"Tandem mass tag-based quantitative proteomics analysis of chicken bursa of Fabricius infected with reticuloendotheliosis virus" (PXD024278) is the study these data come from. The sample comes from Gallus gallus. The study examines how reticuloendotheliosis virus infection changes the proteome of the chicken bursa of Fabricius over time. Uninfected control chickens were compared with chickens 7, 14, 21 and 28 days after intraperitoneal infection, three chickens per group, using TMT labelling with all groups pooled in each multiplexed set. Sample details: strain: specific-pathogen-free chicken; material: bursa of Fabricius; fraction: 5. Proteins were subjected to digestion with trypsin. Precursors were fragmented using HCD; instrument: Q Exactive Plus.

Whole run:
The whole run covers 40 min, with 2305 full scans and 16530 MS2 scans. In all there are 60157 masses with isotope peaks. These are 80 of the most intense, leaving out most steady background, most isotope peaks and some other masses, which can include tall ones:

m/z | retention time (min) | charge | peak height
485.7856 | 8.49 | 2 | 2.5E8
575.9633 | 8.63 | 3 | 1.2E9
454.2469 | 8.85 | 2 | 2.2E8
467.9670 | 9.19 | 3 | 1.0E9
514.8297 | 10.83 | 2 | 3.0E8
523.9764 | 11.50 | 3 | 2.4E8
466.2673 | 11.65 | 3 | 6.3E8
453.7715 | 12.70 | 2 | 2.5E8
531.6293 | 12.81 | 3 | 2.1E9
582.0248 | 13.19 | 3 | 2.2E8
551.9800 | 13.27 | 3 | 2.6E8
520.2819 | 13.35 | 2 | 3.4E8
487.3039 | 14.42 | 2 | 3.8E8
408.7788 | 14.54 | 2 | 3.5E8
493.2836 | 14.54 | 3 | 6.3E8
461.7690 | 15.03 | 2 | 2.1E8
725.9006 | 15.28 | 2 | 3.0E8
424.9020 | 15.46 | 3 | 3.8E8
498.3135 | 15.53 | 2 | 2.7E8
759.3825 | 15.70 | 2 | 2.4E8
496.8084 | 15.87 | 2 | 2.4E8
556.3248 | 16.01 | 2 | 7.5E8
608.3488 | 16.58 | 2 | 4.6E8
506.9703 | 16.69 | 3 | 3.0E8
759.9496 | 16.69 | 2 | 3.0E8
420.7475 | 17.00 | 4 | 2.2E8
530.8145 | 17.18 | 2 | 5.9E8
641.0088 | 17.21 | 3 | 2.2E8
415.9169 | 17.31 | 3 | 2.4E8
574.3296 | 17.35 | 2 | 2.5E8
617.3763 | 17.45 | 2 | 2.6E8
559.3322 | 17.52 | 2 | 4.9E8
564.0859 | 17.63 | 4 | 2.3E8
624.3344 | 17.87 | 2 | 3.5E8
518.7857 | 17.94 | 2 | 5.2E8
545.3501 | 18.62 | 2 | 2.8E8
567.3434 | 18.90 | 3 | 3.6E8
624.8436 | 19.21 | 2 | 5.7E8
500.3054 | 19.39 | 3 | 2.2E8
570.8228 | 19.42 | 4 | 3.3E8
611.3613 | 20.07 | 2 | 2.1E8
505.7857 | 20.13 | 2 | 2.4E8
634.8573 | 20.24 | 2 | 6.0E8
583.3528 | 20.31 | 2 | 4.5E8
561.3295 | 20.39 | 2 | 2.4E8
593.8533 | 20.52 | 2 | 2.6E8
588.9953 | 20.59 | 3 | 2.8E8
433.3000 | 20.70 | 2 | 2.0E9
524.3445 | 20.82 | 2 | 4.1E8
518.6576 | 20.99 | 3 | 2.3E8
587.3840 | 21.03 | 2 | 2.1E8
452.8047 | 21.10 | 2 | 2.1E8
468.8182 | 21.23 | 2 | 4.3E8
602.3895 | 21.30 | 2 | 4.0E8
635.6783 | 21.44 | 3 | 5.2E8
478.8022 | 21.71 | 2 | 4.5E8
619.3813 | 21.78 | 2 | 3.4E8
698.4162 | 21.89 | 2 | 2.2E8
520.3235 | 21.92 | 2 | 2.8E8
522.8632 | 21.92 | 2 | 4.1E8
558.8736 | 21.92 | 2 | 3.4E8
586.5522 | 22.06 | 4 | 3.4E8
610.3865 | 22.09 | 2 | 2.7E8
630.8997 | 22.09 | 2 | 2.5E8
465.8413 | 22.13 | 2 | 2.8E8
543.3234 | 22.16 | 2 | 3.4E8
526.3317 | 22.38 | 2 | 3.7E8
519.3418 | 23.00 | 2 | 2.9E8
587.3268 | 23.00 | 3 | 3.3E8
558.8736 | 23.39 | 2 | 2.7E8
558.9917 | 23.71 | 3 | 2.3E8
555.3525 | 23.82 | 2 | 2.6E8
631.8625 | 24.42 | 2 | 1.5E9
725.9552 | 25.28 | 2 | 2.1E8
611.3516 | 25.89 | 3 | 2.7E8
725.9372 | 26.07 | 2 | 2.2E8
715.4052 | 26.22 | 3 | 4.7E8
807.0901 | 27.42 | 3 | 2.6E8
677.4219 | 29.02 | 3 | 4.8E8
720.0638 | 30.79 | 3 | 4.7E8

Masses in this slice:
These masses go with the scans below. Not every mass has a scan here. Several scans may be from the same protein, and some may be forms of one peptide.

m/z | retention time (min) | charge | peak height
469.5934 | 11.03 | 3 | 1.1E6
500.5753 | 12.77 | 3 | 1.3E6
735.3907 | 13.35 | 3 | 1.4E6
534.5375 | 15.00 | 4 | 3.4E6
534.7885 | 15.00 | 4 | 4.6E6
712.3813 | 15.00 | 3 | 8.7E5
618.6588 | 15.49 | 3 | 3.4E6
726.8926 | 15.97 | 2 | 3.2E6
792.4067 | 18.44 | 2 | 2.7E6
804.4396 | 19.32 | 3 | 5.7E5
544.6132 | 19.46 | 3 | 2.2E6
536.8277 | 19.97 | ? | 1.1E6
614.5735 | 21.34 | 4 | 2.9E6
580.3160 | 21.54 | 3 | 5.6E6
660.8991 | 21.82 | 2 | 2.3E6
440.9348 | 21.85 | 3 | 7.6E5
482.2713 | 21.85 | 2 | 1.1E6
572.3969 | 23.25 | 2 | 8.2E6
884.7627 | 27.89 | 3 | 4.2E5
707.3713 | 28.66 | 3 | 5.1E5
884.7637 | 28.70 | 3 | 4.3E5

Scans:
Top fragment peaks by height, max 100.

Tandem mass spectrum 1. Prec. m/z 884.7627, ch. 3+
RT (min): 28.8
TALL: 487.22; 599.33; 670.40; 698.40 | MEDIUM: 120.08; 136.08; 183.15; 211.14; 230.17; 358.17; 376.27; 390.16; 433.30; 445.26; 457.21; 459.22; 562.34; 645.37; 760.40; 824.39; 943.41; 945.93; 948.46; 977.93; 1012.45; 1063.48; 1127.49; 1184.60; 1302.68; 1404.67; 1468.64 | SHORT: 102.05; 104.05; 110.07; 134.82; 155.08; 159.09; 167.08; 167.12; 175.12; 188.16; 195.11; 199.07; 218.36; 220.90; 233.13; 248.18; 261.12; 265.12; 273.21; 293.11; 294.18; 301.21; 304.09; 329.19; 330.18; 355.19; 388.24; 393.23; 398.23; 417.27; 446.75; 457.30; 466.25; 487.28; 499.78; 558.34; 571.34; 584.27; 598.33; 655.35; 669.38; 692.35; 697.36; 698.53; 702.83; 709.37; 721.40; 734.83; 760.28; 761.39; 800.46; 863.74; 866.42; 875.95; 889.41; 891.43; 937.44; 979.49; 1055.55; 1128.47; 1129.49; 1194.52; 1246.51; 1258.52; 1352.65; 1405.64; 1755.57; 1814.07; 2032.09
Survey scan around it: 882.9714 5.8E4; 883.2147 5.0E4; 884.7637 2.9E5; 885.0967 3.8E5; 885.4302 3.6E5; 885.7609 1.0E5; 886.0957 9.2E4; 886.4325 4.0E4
Assignment: [TMT6plex]-ASGPGVPPYEPLMDGMDM[Oxidation]EGK[TMT6plex] (0.99)
Fragment matches: 698.40 (b6) | 670.40 (a6) | 487.22 (internal PPYE) | 599.33 (b5) | 433.30 (y2) | 230.17 (cleaved tag) | 211.14 (internal PL) | 948.46 (y7-CH4SO) | 183.15 (internal PL-CO) | 645.37 (y4-CH4SO) | 562.34 (y3) | 1184.60 (b10) | 760.40 (y5-CH4SO) | 136.08 (imm. Y) | 445.26 (b3) | 376.27 (y1) | 358.17 (internal PPY) | 1404.67 (y11-CH4SO) | 390.16 (internal PYE) | 1127.49 (y8) | 945.93 (y15-CH4SO++) | 977.93 (y15++) | 824.39 (y5) | 1468.64 (y11) | 1012.45 (y7) | 457.21 (internal PLMD) | 261.12 (internal PY) | 301.21 (b1) | 388.24 (b2) | 584.27 (internal PPYEP) | 1258.52 (y9) | 304.09 (internal MDG) | 734.83 (y11++) | 692.35 (y4-NH3) | 233.13 (internal PY-CO) | 709.37 (y4) | 167.12 (internal PP-CO) | 294.18 (internal VPP) | 571.34 (a5) | 155.08 (internal GP) | 273.21 (a1) | 1055.55 (b9) | 937.44 (y6-H2O) | 195.11 (internal PP) | 355.19 (y4++) | 104.05 (imm. M) | 417.27 (a3) | 102.05 (imm. E) | 293.11 (internal YE) | 265.12 (internal YE-CO)
Probably mixed in: [TMT6plex]-TNLYWSGTAEPLLLSSPEHPGR [z=3] - 175.12 (y1) | 329.19 (y3) | 558.34 (b3) | 721.40 (b4) | 979.49 (y9)

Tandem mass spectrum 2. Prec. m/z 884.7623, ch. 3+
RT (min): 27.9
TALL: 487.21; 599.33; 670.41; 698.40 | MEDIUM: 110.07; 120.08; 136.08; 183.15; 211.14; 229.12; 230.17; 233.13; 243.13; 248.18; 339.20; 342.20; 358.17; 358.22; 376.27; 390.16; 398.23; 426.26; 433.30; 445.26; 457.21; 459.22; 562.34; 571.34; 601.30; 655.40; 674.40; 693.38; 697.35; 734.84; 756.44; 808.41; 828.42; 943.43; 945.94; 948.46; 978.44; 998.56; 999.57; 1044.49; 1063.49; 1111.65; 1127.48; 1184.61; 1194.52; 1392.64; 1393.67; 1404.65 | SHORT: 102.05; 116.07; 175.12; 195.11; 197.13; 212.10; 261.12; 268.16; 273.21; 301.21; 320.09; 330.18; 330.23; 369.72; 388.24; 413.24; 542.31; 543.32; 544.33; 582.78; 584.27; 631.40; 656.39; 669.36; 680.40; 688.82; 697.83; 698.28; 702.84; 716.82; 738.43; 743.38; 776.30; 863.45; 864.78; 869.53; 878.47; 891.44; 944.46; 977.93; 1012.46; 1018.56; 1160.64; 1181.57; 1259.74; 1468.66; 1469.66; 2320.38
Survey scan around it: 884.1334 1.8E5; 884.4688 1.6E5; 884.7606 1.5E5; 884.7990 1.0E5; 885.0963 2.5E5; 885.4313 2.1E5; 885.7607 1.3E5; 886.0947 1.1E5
Same precursor as scan 1. A modification may sit on another residue here, which would move the fragments between the two sites. Shared peaks include scan 1's y1, y2, y3, y7, y8, y11, y11++ and y15++.
Assignment: [TMT6plex]-ASGPGVPPYEPLMDGM[Oxidation]DMEGK[TMT6plex] (0.99)
Fragment matches: 698.40 (b6) | 670.41 (a6) | 599.33 (b5) | 487.21 (internal PPYE) | 433.30 (y2) | 230.17 (cleaved tag) | 562.34 (y3) | 693.38 (y4) | 376.27 (y1) | 948.46 (y7-CH4SO) | 808.41 (y5) | 136.08 (imm. Y) | 1184.61 (b10) | 1063.49 (y8-CH4SO) | 390.16 (internal PYE) | 945.94 (y15-CH4SO++) | 445.26 (b3) | 358.17 (internal PPY) | 457.21 (internal PLMD) | 1194.52 (y9-CH4SO) | 978.44 (y15++ isotope) | 734.84 (y11++) | 1127.48 (y8) | 697.35 (internal PPYEPL) | 571.34 (a5) | 301.21 (b1) | 388.24 (b2) | 1012.46 (y7) | 977.93 (y15++) | 702.84 (y11-CH4SO++) | 1469.66 (y11 isotope) | 544.33 (y3-H2O) | 584.27 (internal PPYEP) | 891.44 (y6-CH4SO) | 320.09 (internal DGM[Oxidation]) | 102.05 (imm. E) | 542.31 (b4) | 212.10 (internal GPG) | 1468.66 (y11) | 680.40 (b6-H2O) | 273.21 (a1)

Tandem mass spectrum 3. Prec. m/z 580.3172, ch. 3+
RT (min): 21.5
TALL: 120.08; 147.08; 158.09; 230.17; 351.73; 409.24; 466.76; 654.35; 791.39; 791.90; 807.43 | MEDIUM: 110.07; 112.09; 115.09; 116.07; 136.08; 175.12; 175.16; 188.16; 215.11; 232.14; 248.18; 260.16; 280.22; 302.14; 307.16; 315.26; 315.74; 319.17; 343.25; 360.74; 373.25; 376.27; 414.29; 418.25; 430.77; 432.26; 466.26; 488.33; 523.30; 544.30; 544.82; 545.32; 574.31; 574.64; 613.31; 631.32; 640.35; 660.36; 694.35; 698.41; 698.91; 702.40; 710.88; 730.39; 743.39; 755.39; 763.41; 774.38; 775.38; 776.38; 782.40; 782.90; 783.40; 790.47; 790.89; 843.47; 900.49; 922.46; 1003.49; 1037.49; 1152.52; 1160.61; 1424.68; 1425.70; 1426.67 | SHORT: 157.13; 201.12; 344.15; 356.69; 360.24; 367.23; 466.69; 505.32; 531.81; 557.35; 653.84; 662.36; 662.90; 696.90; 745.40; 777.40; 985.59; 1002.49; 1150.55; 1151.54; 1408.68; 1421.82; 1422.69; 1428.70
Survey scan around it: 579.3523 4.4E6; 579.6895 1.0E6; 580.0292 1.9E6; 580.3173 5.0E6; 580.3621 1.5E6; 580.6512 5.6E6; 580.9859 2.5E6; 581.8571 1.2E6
Assignment: [TMT6plex]-K[TMT6plex]DDDLDFISGR (0.99)
Fragment matches: 466.76 (b4++) | 230.17 (cleaved tag) | 409.24 (b3++) | 654.35 (b7++) | 120.08 (imm. F) | 351.73 (b2++) | 807.43 (y7) | 158.09 (y1-NH3) | 175.12 (y1) | 922.46 (y8) | 302.14 (y3-NH3) | 694.35 (y6) | 574.64 (precursor-NH3+++) | 215.11 (y2-NH3) | 1037.49 (y9) | 319.17 (y3) | 112.09 (imm. R-NH3) | 432.26 (y4) | 523.30 (b5++) | 574.31 (precursor-H2O+++) | 710.88 (b8++) | 1152.52 (y10) | 232.14 (y2) | 1160.61 (b6) | 745.40 (b9-H2O++) | 344.15 (internal DDL)

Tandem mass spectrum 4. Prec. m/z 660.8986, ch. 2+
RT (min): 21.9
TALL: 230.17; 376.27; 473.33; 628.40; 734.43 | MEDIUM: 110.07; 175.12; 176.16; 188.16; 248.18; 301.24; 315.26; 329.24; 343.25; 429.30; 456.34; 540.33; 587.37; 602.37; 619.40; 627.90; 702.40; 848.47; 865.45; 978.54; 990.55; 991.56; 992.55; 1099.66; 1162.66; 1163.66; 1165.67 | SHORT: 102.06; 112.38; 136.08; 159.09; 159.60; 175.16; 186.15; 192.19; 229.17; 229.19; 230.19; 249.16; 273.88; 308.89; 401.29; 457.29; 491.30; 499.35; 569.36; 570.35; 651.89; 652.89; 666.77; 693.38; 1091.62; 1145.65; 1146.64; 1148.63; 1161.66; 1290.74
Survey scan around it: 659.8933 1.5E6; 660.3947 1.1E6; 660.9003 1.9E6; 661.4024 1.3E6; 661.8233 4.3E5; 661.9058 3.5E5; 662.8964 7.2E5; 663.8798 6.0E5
Assignment: [TMT6plex]-LLYDNPK[TMT6plex] (0.99)
Fragment matches: 230.17 (cleaved tag) | 376.27 (y1) | 473.33 (y2) | 734.43 (b4) | 343.25 (b1) | 587.37 (y3) | 456.34 (b2) | 315.26 (a1) | 848.47 (b5) | 865.45 (y5) | 978.54 (y6) | 702.40 (y4) | 619.40 (b3) | 136.08 (imm. Y) | 651.89 (precursor-H2O++) | 569.36 (y3-H2O) | 570.35 (y3-NH3)

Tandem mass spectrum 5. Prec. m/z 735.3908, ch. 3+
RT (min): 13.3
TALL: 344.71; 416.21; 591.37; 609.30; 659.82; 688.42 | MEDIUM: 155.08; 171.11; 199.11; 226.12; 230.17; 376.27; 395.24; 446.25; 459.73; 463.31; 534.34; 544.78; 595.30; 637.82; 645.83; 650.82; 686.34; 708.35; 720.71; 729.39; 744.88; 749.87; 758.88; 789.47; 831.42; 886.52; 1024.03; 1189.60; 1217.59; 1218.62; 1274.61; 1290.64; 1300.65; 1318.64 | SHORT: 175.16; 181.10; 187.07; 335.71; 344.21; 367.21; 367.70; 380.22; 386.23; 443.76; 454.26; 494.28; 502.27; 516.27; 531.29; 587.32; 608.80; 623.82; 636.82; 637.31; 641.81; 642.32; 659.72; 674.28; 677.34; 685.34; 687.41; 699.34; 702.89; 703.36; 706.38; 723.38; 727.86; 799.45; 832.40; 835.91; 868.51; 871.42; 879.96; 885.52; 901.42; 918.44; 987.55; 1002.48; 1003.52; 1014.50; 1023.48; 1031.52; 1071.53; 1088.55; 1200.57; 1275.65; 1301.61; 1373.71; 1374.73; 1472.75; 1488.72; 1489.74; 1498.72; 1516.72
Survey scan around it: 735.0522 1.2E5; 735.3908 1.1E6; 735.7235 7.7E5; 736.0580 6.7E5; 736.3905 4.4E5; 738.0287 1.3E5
Assignment: [TMT6plex]-TDRGGDSIGETPTPGASK[TMT6plex] (0.99)
Fragment matches: 688.42 (y5) | 344.71 (y5++) | 609.30 (b10++) | 416.21 (b6++) | 659.82 (b11++) | 591.37 (y4) | 886.52 (y7) | 758.88 (b13++) | 650.82 (b11-H2O++) | 463.31 (y2) | 230.17 (cleaved tag) | 1217.59 (b10) | 534.34 (y3) | 729.39 (precursor-H2O+++) | 789.47 (y6) | 171.11 (internal IG) | 376.27 (y1) | 1290.64 (a11) | 831.42 (b6) | 544.78 (b9++) | 1318.64 (b11) | 199.11 (internal TP) | 749.87 (b13-H2O++) | 446.25 (b2) | 459.73 (b7++) | 708.35 (b12++) | 155.08 (internal PG) | 395.24 (y6++) | 1189.60 (a10) | 226.12 (internal PGA) | 1301.61 (b11-NH3) | 516.27 (b8++) | 901.42 (b7-NH3) | 1088.55 (b9) | 443.76 (y7++) | 1014.50 (b8-NH3) | 699.34 (b12-H2O++) | 386.23 (y6-H2O++) | 1200.57 (b10-NH3) | 181.10 (internal TP-H2O) | 918.44 (b7) | 587.32 (y10++) | 187.07 (internal GE) | 879.96 (y16++) | 335.71 (y5-H2O++) | 868.51 (y7-H2O) | 835.91 (b15++) | 494.28 (y8++) | 1071.53 (b9-NH3) | 871.42 (b16++)

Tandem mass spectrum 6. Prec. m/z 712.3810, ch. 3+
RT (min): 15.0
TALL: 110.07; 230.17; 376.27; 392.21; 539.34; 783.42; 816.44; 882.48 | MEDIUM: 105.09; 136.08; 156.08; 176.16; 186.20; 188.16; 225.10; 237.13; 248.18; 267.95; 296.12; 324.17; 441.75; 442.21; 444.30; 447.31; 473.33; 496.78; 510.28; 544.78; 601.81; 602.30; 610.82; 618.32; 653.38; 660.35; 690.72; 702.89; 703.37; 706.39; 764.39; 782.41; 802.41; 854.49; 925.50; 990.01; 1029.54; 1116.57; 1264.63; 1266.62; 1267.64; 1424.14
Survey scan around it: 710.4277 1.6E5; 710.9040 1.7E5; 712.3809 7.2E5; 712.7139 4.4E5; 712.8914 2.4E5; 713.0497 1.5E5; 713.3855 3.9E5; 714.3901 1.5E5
Assignment: [TMT6plex]-LTSHDVHSNVYNYK[TMT6plex] (0.99)
Fragment matches: 110.07 (imm. H) | 230.17 (cleaved tag) | 783.42 (b5) | 392.21 (b5++) | 816.44 (y4) | 376.27 (y1) | 882.48 (b6) | 539.34 (y2) | 610.82 (b9++) | 1116.57 (y7) | 510.28 (b7++) | 653.38 (y3) | 601.81 (b9-H2O++) | 1029.54 (y6) | 544.78 (b8-H2O++) | 602.30 (b9-NH3++) | 660.35 (b10++) | 441.75 (b6++) | 854.49 (a6) | 324.17 (internal VHS) | 237.13 (internal VH) | 618.32 (y8-H2O++) | 225.10 (internal SH) | 444.30 (b2) | 136.08 (imm. Y)

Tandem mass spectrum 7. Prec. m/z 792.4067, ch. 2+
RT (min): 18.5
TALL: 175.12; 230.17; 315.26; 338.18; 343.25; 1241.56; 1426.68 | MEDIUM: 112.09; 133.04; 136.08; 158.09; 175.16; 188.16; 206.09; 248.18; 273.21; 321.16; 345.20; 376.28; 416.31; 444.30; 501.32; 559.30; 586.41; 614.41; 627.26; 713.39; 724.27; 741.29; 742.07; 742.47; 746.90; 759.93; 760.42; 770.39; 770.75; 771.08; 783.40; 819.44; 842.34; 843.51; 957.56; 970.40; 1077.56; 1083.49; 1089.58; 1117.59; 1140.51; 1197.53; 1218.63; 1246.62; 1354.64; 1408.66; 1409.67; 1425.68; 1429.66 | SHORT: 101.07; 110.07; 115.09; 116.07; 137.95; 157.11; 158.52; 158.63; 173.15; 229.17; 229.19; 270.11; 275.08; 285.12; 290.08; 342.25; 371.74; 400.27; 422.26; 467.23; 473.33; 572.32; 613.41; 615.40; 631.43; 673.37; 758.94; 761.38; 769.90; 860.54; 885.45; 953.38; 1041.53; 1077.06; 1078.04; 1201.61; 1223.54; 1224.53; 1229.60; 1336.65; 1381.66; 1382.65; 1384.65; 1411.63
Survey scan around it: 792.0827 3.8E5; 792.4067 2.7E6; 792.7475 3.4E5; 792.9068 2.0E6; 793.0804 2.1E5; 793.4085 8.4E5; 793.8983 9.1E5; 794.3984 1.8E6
Assignment: [TMT6plex]-LTGLQTNC[Carbamidomethyl]EYR (0.99)
Fragment matches: 230.17 (cleaved tag) | 1241.56 (y10) | 338.18 (y2) | 343.25 (b1) | 175.12 (y1) | 315.26 (a1) | 742.47 (b5) | 614.41 (b4) | 1140.51 (y9) | 783.40 (precursor-H2O++) | 501.32 (b3) | 1246.62 (b9) | 136.08 (imm. Y) | 444.30 (b2) | 957.56 (b7) | 158.09 (y1-NH3) | 842.34 (y6) | 321.16 (y2-NH3) | 970.40 (y7) | 843.51 (b6) | 586.41 (a4) | 1218.63 (a9) | 1083.49 (y8) | 133.04 (imm. C(cam)) | 741.29 (y5) | 627.26 (y4) | 1117.59 (b8) | 112.09 (imm. R-NH3) | 416.31 (a2) | 724.27 (y5-NH3) | 953.38 (y7-NH3) | 290.08 (internal C[Carbamidomethyl]E) | 1224.53 (y10-NH3) | 467.23 (y3) | 1223.54 (y10-H2O) | 101.07 (imm. Q) | 1229.60 (b9-NH3) | 157.11 (y1-H2O) | 473.33 (a3) | 275.08 (internal NC[Carbamidomethyl])

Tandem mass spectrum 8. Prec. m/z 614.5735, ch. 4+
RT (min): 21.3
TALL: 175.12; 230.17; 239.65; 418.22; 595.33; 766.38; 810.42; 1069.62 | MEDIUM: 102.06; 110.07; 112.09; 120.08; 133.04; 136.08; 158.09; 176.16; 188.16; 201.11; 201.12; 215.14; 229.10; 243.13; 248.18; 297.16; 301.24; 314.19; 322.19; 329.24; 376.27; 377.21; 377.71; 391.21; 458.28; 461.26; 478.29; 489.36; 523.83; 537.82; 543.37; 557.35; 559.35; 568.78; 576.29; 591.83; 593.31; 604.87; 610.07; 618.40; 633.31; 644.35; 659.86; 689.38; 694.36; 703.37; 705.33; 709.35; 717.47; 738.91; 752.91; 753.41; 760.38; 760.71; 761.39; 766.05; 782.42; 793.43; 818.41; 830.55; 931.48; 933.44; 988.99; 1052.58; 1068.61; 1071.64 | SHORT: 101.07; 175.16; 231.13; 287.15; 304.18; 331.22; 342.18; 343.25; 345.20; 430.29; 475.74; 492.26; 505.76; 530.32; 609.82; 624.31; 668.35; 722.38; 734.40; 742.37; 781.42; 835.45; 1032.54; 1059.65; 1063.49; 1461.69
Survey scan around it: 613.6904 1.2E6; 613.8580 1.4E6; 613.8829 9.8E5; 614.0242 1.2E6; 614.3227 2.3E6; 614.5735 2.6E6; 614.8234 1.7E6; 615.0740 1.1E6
Assignment: [TMT6plex]-VEVC[Carbamidomethyl]K[TMT6plex]DESVDLEDFRR via the M+1 peak (0.99)
Fragment matches: 418.22 (y6++) | 239.65 (y3++) | 810.42 (b10++) | 230.17 (cleaved tag) | 175.12 (y1) | 595.33 (b6++) | 297.16 (y4++) | 703.37 (b8++) | 659.86 (b7++) | 458.28 (b2) | 593.31 (y4) | 988.99 (b13++) | 537.82 (b5++) | 633.31 (y10++) | 329.24 (b1) | 112.09 (imm. R-NH3) | 120.08 (imm. F) | 557.35 (b3) | 576.29 (y4-NH3) | 705.33 (y5-NH3) | 694.36 (b8-H2O++) | 461.26 (y3-NH3) | 568.78 (y9++) | 102.06 (imm. E) | 933.44 (y7-NH3) | 931.48 (b12++) | 753.41 (b9++ isotope) | 478.29 (y3) | 610.07 (precursor-NH3++++) | 301.24 (a1) | 752.91 (b9++) | 133.04 (imm. C(cam)) | 709.35 (y15+++) | 314.19 (y2-NH3) | 818.41 (y6-NH3) | 215.14 (internal LE-CO) | 243.13 (internal LE) | 158.09 (y1-NH3) | 231.13 (y3-NH3++) | 475.74 (y7++) | 609.82 (precursor-H2O++++) | 835.45 (y6) | 304.18 (internal FR) | 331.22 (y2) | 430.29 (a2)

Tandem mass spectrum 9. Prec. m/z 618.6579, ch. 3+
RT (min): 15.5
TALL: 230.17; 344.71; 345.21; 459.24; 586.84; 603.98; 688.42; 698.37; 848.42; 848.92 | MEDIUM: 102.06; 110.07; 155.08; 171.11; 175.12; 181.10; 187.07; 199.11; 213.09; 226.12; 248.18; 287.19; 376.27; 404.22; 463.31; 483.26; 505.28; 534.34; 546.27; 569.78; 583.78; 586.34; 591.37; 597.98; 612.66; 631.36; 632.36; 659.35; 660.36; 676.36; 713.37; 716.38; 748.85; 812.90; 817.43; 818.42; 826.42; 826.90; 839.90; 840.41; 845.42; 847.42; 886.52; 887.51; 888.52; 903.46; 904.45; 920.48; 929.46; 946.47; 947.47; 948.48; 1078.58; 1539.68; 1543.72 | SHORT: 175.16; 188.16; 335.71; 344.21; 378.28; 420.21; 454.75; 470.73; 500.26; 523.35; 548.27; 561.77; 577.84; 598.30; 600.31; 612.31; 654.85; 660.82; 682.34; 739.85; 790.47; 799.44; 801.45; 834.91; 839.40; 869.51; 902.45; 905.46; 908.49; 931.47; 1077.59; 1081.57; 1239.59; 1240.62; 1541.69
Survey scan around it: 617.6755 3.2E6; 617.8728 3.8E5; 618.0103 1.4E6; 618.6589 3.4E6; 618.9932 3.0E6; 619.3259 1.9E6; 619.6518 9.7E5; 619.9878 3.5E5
Assignment: no confident match

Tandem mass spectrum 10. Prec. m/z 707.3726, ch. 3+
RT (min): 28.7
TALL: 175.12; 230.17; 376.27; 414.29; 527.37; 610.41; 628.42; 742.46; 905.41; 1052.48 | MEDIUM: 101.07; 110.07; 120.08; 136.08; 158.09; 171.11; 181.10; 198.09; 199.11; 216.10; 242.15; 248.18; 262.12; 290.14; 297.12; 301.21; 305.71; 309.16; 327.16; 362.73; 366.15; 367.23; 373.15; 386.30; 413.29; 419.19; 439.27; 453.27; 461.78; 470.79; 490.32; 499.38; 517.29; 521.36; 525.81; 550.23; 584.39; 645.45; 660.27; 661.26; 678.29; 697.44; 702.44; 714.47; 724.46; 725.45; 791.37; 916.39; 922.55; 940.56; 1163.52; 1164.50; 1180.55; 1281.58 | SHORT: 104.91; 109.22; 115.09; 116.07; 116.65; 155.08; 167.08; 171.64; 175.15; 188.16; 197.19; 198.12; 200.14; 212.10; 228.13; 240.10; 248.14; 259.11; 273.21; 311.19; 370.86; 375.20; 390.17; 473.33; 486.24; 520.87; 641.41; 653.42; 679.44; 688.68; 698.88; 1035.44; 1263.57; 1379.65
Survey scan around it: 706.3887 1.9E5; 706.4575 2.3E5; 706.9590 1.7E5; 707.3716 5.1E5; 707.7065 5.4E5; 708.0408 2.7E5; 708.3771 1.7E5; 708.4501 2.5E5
Assignment: [TMT6plex]-ALITNPTQFNLQMEDR (0.99)
Fragment matches: 742.46 (b5) | 414.29 (b2) | 527.37 (b3) | 175.12 (y1) | 1052.48 (y8) | 628.42 (b4) | 905.41 (y7) | 230.17 (cleaved tag) | 610.41 (b4-H2O) | 1180.55 (y9) | 301.21 (b1) | 120.08 (imm. F) | 171.11 (internal PT-CO) | 791.37 (y6) | 724.46 (b5-H2O) | 550.23 (y4) | 714.47 (a5) | 678.29 (y5) | 181.10 (internal PT-H2O) | 290.14 (y2) | 101.07 (imm. Q) | 1163.52 (y9-NH3) | 199.11 (internal PT) | 661.26 (y5-NH3) | 386.30 (a2) | 419.19 (y3) | 309.16 (internal PTQ-H2O) | 262.12 (internal FN) | 1281.58 (y10) | 660.27 (y5-H2O) | 922.55 (b7-H2O) | 216.10 (internal TN) | 327.16 (internal PTQ) | 499.38 (a3) | 198.09 (internal TN-H2O) | 940.56 (b7) | 158.09 (y1-NH3) | 242.15 (internal LQ) | 212.10 (internal NP) | 200.14 (internal NL-CO) | 1263.57 (y10-H2O) | 228.13 (internal NL) | 273.21 (a1) | 375.20 (internal FNL) | 390.17 (internal QFN)

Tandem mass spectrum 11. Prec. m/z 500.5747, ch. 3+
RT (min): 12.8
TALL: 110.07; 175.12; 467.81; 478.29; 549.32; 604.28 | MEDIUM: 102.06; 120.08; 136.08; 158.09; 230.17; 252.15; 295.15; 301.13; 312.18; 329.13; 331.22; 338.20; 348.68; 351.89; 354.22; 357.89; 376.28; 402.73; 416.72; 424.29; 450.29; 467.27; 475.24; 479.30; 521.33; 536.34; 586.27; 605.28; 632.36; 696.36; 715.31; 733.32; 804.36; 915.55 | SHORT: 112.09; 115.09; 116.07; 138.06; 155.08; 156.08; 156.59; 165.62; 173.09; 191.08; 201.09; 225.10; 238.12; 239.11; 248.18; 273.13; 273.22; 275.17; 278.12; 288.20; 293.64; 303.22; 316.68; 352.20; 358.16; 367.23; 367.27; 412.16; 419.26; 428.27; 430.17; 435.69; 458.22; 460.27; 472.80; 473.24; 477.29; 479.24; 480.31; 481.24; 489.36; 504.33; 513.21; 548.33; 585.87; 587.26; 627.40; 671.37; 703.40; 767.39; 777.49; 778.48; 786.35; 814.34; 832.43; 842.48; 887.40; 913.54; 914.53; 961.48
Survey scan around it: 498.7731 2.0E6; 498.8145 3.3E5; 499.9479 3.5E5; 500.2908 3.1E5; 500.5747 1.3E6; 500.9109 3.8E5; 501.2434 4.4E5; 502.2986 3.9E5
Assignment: [TMT6plex]-TFAM[Oxidation]AEEYHR (0.99)
Fragment matches: 549.32 (b3) | 110.07 (imm. H) | 175.12 (y1) | 478.29 (b2) | 604.28 (y4) | 230.17 (cleaved tag) | 804.36 (y6) | 475.24 (y3) | 331.22 (b1) | 733.32 (y5) | 696.36 (b4) | 632.36 (b4-CH4SO) | 312.18 (y2) | 521.33 (a3) | 102.06 (imm. E) | 450.29 (a2) | 136.08 (imm. Y) | 120.08 (imm. F) | 715.31 (y5-H2O) | 295.15 (y2-NH3) | 158.09 (y1-NH3) | 586.27 (y4-H2O) | 301.13 (internal YH) | 460.27 (b2-H2O) | 479.24 (precursor-CH4SO+++) | 112.09 (imm. R-NH3) | 173.09 (internal AE-CO) | 201.09 (internal AE) | 887.40 (y7-CH4SO) | 156.59 (y2++) | 358.16 (y5-H2O++) | 238.12 (y3++) | 293.64 (y4-H2O++) | 832.43 (b6-CH4SO) | 786.35 (y6-H2O) | 458.22 (y3-NH3) | 961.48 (b7-CH4SO) | 412.16 (internal EYH-H2O) | 303.22 (a1) | 273.13 (internal YH-CO) | 430.17 (internal EYH)

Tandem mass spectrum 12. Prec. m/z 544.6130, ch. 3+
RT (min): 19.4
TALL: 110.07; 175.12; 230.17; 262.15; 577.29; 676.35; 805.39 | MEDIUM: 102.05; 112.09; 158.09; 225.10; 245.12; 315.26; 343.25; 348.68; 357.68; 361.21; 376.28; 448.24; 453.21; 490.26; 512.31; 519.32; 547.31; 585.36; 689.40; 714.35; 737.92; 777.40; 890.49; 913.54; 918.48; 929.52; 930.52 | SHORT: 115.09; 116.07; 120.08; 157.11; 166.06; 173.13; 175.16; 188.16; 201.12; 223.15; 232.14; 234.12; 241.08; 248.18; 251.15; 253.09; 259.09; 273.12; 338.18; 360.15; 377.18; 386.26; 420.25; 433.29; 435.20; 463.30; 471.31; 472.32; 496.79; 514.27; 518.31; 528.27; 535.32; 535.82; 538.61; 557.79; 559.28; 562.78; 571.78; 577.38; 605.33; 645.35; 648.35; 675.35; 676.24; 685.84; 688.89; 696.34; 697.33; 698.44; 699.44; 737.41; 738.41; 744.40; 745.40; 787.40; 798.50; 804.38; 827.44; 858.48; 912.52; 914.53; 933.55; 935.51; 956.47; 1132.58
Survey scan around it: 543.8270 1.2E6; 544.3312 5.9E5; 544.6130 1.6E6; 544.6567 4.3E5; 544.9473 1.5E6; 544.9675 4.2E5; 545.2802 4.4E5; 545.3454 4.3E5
Assignment: [TMT6plex]-MSVEELHSLDSR (0.99)
Fragment matches: 110.07 (imm. H) | 262.15 (y2) | 805.39 (b5) | 175.12 (y1) | 577.29 (y5) | 676.35 (b4) | 230.17 (cleaved tag) | 918.48 (b6) | 714.35 (y6) | 102.05 (imm. E) | 547.31 (b3) | 777.40 (a5) | 448.24 (b2) | 357.68 (y6++) | 158.09 (y1-NH3) | 361.21 (b1) | 225.10 (internal HS) | 453.21 (internal HSLD) | 245.12 (y2-NH3) | 490.26 (y4) | 348.68 (y6-H2O++) | 112.09 (imm. R-NH3) | 890.49 (a6) | 519.32 (a3) | 562.78 (b8-H2O++) | 528.27 (b7++) | 251.15 (internal LH) | 685.84 (b10++) | 571.78 (b8++) | 648.35 (a4) | 377.18 (y3) | 696.34 (y6-H2O) | 259.09 (internal EE) | 559.28 (y5-H2O) | 173.13 (internal SL-CO) | 827.44 (y7) | 338.18 (internal LHS) | 956.47 (y8) | 538.61 (precursor-H2O+++) | 223.15 (internal LH-CO) | 420.25 (a2) | 201.12 (internal SL) | 241.08 (internal EE-H2O) | 360.15 (y3-NH3) | 157.11 (y1-H2O)

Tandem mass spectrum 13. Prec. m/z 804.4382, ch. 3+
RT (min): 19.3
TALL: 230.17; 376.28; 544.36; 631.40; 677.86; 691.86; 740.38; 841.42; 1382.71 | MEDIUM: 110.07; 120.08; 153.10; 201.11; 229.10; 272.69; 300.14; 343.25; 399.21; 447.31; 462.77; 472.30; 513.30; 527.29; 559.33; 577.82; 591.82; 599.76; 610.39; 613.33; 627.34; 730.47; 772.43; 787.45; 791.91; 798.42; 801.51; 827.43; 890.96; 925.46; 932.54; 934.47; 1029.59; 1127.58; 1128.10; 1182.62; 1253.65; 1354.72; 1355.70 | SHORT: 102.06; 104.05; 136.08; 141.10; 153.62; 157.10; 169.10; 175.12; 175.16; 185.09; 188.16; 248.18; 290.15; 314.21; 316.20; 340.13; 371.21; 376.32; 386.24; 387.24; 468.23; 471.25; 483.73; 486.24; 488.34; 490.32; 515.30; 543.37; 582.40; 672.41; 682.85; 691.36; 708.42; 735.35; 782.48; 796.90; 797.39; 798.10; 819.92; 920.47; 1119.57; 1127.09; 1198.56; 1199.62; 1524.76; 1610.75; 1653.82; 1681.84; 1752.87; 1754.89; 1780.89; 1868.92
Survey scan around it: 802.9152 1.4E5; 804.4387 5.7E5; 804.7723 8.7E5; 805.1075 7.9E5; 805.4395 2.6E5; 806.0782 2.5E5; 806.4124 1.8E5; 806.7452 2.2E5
Assignment: [TMT6plex]-GALRPAEEEAEPMAVSPAK[TMT6plex] (0.99)
Fragment matches: 544.36 (y3) | 691.86 (b11++) | 631.40 (y4) | 841.42 (b14++) | 740.38 (b12++) | 376.28 (y1) | 230.17 (cleaved tag) | 1382.71 (b11) | 730.47 (y5) | 1029.59 (y8) | 591.82 (b9++) | 801.51 (y6) | 300.14 (internal PMA) | 447.31 (y2) | 272.69 (y3++) | 627.34 (b10++) | 229.10 (internal PM) | 1354.72 (a11) | 890.96 (b15++) | 527.29 (b8++) | 932.54 (y7) | 934.47 (b16++) | 462.77 (b7++) | 201.11 (internal PM-CO) | 798.42 (precursor-H2O+++) | 610.39 (b4-NH3) | 925.46 (b16-H2O++) | 1182.62 (b9) | 1253.65 (b10) | 399.21 (internal PMAV) | 316.20 (y4++) | 515.30 (y8++) | 682.85 (b11-H2O++) | 1681.84 (b14) | 486.24 (internal PMAVS) | 169.10 (internal PA) | 157.10 (internal SP-CO) | 314.21 (b4++) | 797.39 (b13-NH3++) | 185.09 (internal SP) | 1780.89 (b15) | 102.06 (imm. E) | 796.90 (b13-H2O++) | 104.05 (imm. M) | 141.10 (internal PA-CO)

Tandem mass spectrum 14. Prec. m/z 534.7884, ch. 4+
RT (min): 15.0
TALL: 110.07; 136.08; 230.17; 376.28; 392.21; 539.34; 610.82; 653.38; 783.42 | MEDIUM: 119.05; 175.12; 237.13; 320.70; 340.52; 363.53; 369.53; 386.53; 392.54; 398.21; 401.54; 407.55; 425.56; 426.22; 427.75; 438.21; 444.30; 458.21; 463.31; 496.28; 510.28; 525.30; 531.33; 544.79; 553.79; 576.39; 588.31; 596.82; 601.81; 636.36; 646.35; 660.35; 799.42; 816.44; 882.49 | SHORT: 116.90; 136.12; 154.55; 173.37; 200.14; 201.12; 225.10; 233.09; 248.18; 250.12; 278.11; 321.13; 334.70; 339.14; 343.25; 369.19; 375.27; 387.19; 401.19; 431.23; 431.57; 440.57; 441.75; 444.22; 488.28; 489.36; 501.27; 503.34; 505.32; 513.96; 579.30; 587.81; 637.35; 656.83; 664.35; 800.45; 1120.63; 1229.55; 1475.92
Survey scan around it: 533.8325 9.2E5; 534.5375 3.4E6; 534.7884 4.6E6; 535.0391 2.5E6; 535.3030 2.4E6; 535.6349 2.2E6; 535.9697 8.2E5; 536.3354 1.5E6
Assignment: [TMT6plex]-LTSHDVHSNVYNYK[TMT6plex] via the M+1 peak (0.99)
Fragment matches: 136.08 (imm. Y) | 376.28 (y1) | 110.07 (imm. H) | 392.21 (b5++) | 610.82 (b9++) | 230.17 (cleaved tag) | 653.38 (y3) | 539.34 (y2) | 783.42 (b5) | 601.81 (b9-H2O++) | 510.28 (b7++) | 882.49 (b6) | 660.35 (b10++) | 407.55 (b9+++) | 636.36 (y3-NH3) | 544.79 (b8-H2O++) | 799.42 (y4-NH3) | 553.79 (b8++) | 340.52 (b7+++) | 369.53 (b8+++) | 531.33 (b3) | 816.44 (y4) | 237.13 (internal VH) | 438.21 (internal VHSN) | 444.30 (b2) | 343.25 (b1) | 321.13 (internal HSN-H2O) | 503.34 (a3) | 441.75 (b6++) | 440.57 (b10+++) | 225.10 (internal SH) | 501.27 (b7-H2O++) | 339.14 (internal HSN) | 334.70 (b4++) | 278.11 (internal YN) | 250.12 (internal YN-CO)

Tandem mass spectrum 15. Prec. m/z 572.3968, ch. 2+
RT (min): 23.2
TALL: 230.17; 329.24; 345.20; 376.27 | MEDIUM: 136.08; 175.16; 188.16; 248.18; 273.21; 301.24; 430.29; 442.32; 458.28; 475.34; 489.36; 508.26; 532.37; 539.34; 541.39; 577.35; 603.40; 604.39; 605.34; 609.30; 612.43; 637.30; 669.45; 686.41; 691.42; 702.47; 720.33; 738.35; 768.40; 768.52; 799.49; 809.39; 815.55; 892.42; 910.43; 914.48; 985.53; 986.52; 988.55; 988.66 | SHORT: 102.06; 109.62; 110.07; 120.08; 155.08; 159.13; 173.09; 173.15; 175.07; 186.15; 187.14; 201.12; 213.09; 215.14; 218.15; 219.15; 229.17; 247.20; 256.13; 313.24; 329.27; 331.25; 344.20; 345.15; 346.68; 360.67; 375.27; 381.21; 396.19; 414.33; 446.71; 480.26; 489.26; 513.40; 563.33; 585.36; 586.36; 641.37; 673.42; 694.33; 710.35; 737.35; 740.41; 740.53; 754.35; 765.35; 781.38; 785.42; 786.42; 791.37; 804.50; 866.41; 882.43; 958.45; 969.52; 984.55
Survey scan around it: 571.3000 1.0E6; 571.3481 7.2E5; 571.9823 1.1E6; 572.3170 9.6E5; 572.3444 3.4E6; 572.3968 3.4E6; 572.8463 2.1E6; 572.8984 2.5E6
Assignment: [TMT6plex]-VLVAGVK[TMT6plex] (0.99)
Fragment matches: 230.17 (cleaved tag) | 376.27 (y1) | 329.24 (b1) | 442.32 (b2) | 603.40 (y4) | 815.55 (y6) | 301.24 (a1) | 541.39 (b3) | 532.37 (y3) | 702.47 (y5) | 612.43 (b4) | 669.45 (b5) | 475.34 (y2) | 768.52 (b6) | 414.33 (a2) | 513.40 (a3)

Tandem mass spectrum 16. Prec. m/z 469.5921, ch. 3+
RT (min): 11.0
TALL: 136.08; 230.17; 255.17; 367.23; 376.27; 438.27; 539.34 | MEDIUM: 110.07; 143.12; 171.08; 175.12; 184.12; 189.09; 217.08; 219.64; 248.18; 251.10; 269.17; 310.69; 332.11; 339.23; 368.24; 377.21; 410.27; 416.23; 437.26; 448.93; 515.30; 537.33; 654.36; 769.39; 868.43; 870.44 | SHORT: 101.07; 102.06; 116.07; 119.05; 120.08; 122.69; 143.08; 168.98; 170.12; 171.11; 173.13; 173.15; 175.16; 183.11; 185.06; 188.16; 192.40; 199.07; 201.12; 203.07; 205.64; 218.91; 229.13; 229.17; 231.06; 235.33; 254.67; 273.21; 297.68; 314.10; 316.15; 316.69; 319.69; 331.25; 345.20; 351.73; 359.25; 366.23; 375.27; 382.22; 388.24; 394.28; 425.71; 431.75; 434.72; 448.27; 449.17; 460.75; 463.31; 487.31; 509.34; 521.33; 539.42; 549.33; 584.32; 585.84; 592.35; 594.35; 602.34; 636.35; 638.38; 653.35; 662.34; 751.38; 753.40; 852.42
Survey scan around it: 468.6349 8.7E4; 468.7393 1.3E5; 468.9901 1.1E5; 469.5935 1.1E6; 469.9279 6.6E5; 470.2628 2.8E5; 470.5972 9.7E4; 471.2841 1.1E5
Assignment: [TMT6plex]-HAVTDDYK[TMT6plex] (0.99)
Fragment matches: 438.27 (b2) | 376.27 (y1) | 367.23 (b1) | 539.34 (y2) | 230.17 (cleaved tag) | 136.08 (imm. Y) | 537.33 (b3) | 654.36 (y3) | 769.39 (y4) | 219.64 (b2++) | 870.44 (y5) | 110.07 (imm. H) | 310.69 (b4-H2O++) | 184.12 (b1++) | 217.08 (internal TD) | 339.23 (a1) | 410.27 (a2) | 332.11 (internal TDD) | 269.17 (b3++) | 377.21 (b5++) | 868.43 (b6) | 189.09 (internal TD-CO) | 143.12 (internal AV-CO) | 509.34 (a3) | 751.38 (y4-H2O) | 753.40 (b5) | 425.71 (b6-H2O++) | 319.69 (b4++) | 434.72 (b6++) | 199.07 (internal TD-H2O) | 314.10 (internal TDD-H2O) | 636.35 (y3-H2O) | 203.07 (internal DD-CO) | 638.38 (b4) | 231.06 (internal DD) | 173.13 (internal VT-CO) | 183.11 (internal VT-H2O) | 171.11 (internal AV) | 359.25 (y1-NH3) | 521.33 (y2-H2O) | 201.12 (internal VT)

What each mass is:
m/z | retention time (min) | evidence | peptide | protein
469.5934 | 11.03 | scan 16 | [TMT6plex]-HAVTDDYK[TMT6plex] | MAPKAPK3
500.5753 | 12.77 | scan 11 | [TMT6plex]-TFAM[Oxidation]AEEYHR | NUP93
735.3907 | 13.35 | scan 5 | [TMT6plex]-TDRGGDSIGETPTPGASK[TMT6plex] | SF3B1
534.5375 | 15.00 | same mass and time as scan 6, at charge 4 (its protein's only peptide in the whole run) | [TMT6plex]-LTSHDVHSNVYNYK[TMT6plex] | NMD3 (rests on one peptide)
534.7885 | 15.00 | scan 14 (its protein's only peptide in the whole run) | [TMT6plex]-LTSHDVHSNVYNYK[TMT6plex] via the M+1 peak | NMD3 (rests on one peptide)
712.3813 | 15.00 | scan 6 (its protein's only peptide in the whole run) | [TMT6plex]-LTSHDVHSNVYNYK[TMT6plex] | NMD3 (rests on one peptide)
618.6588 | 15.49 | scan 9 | unknown | -
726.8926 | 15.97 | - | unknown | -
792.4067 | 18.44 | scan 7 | [TMT6plex]-LTGLQTNC[Carbamidomethyl]EYR | Fibronectin type-III domain-containing protein (A0A8V0Z3M5)
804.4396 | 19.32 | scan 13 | [TMT6plex]-GALRPAEEEAEPMAVSPAK[TMT6plex] | Spen family transcriptional repressor (A0A8V0YYC6)
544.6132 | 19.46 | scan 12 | [TMT6plex]-MSVEELHSLDSR | CYLD
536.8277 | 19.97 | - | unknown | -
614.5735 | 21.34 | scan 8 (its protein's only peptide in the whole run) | [TMT6plex]-VEVC[Carbamidomethyl]K[TMT6plex]DESVDLEDFRR via the M+1 peak | DGCR8 (rests on one peptide)
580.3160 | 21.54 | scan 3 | [TMT6plex]-K[TMT6plex]DDDLDFISGR | Spen family transcriptional repressor (A0A8V0YYC6)
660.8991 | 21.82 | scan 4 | [TMT6plex]-LLYDNPK[TMT6plex] | MAPKAPK3
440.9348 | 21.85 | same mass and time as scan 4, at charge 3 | [TMT6plex]-LLYDNPK[TMT6plex] | MAPKAPK3
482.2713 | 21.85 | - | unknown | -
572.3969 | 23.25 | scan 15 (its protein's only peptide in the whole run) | [TMT6plex]-VLVAGVK[TMT6plex] | MVK (rests on one peptide)
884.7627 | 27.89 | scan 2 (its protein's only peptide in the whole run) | [TMT6plex]-ASGPGVPPYEPLMDGM[Oxidation]DMEGK[TMT6plex] | Interferon-inducible transmembrane protein 3 (A0A1S7BHL7) (rests on one peptide)
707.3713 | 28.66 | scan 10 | [TMT6plex]-ALITNPTQFNLQMEDR | Fibronectin type-III domain-containing protein (A0A8V0Z3M5)
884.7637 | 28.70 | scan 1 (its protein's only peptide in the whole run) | [TMT6plex]-ASGPGVPPYEPLMDGMDM[Oxidation]EGK[TMT6plex] | Interferon-inducible transmembrane protein 3 (A0A1S7BHL7) (rests on one peptide)

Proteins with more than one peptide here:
- Scans 3 and 13: 2 peptides of Spen family transcriptional repressor (A0A8V0YYC6). These scans cover residues 1558-1568 and 2147-2165 of its 3289 residues.
- Scans 4 and 16: 2 peptides of non-specific serine/threonine protein kinase (MAPKAPK3, A0A8V1ACK0). These scans cover residues 77-84 and 114-120 of its 425 residues.
- Scans 7 and 10: 2 peptides of Fibronectin type-III domain-containing protein (LOC422151, A0A8V0Z3M5). These scans cover residues 973-988 and 1098-1108 of its 1192 residues.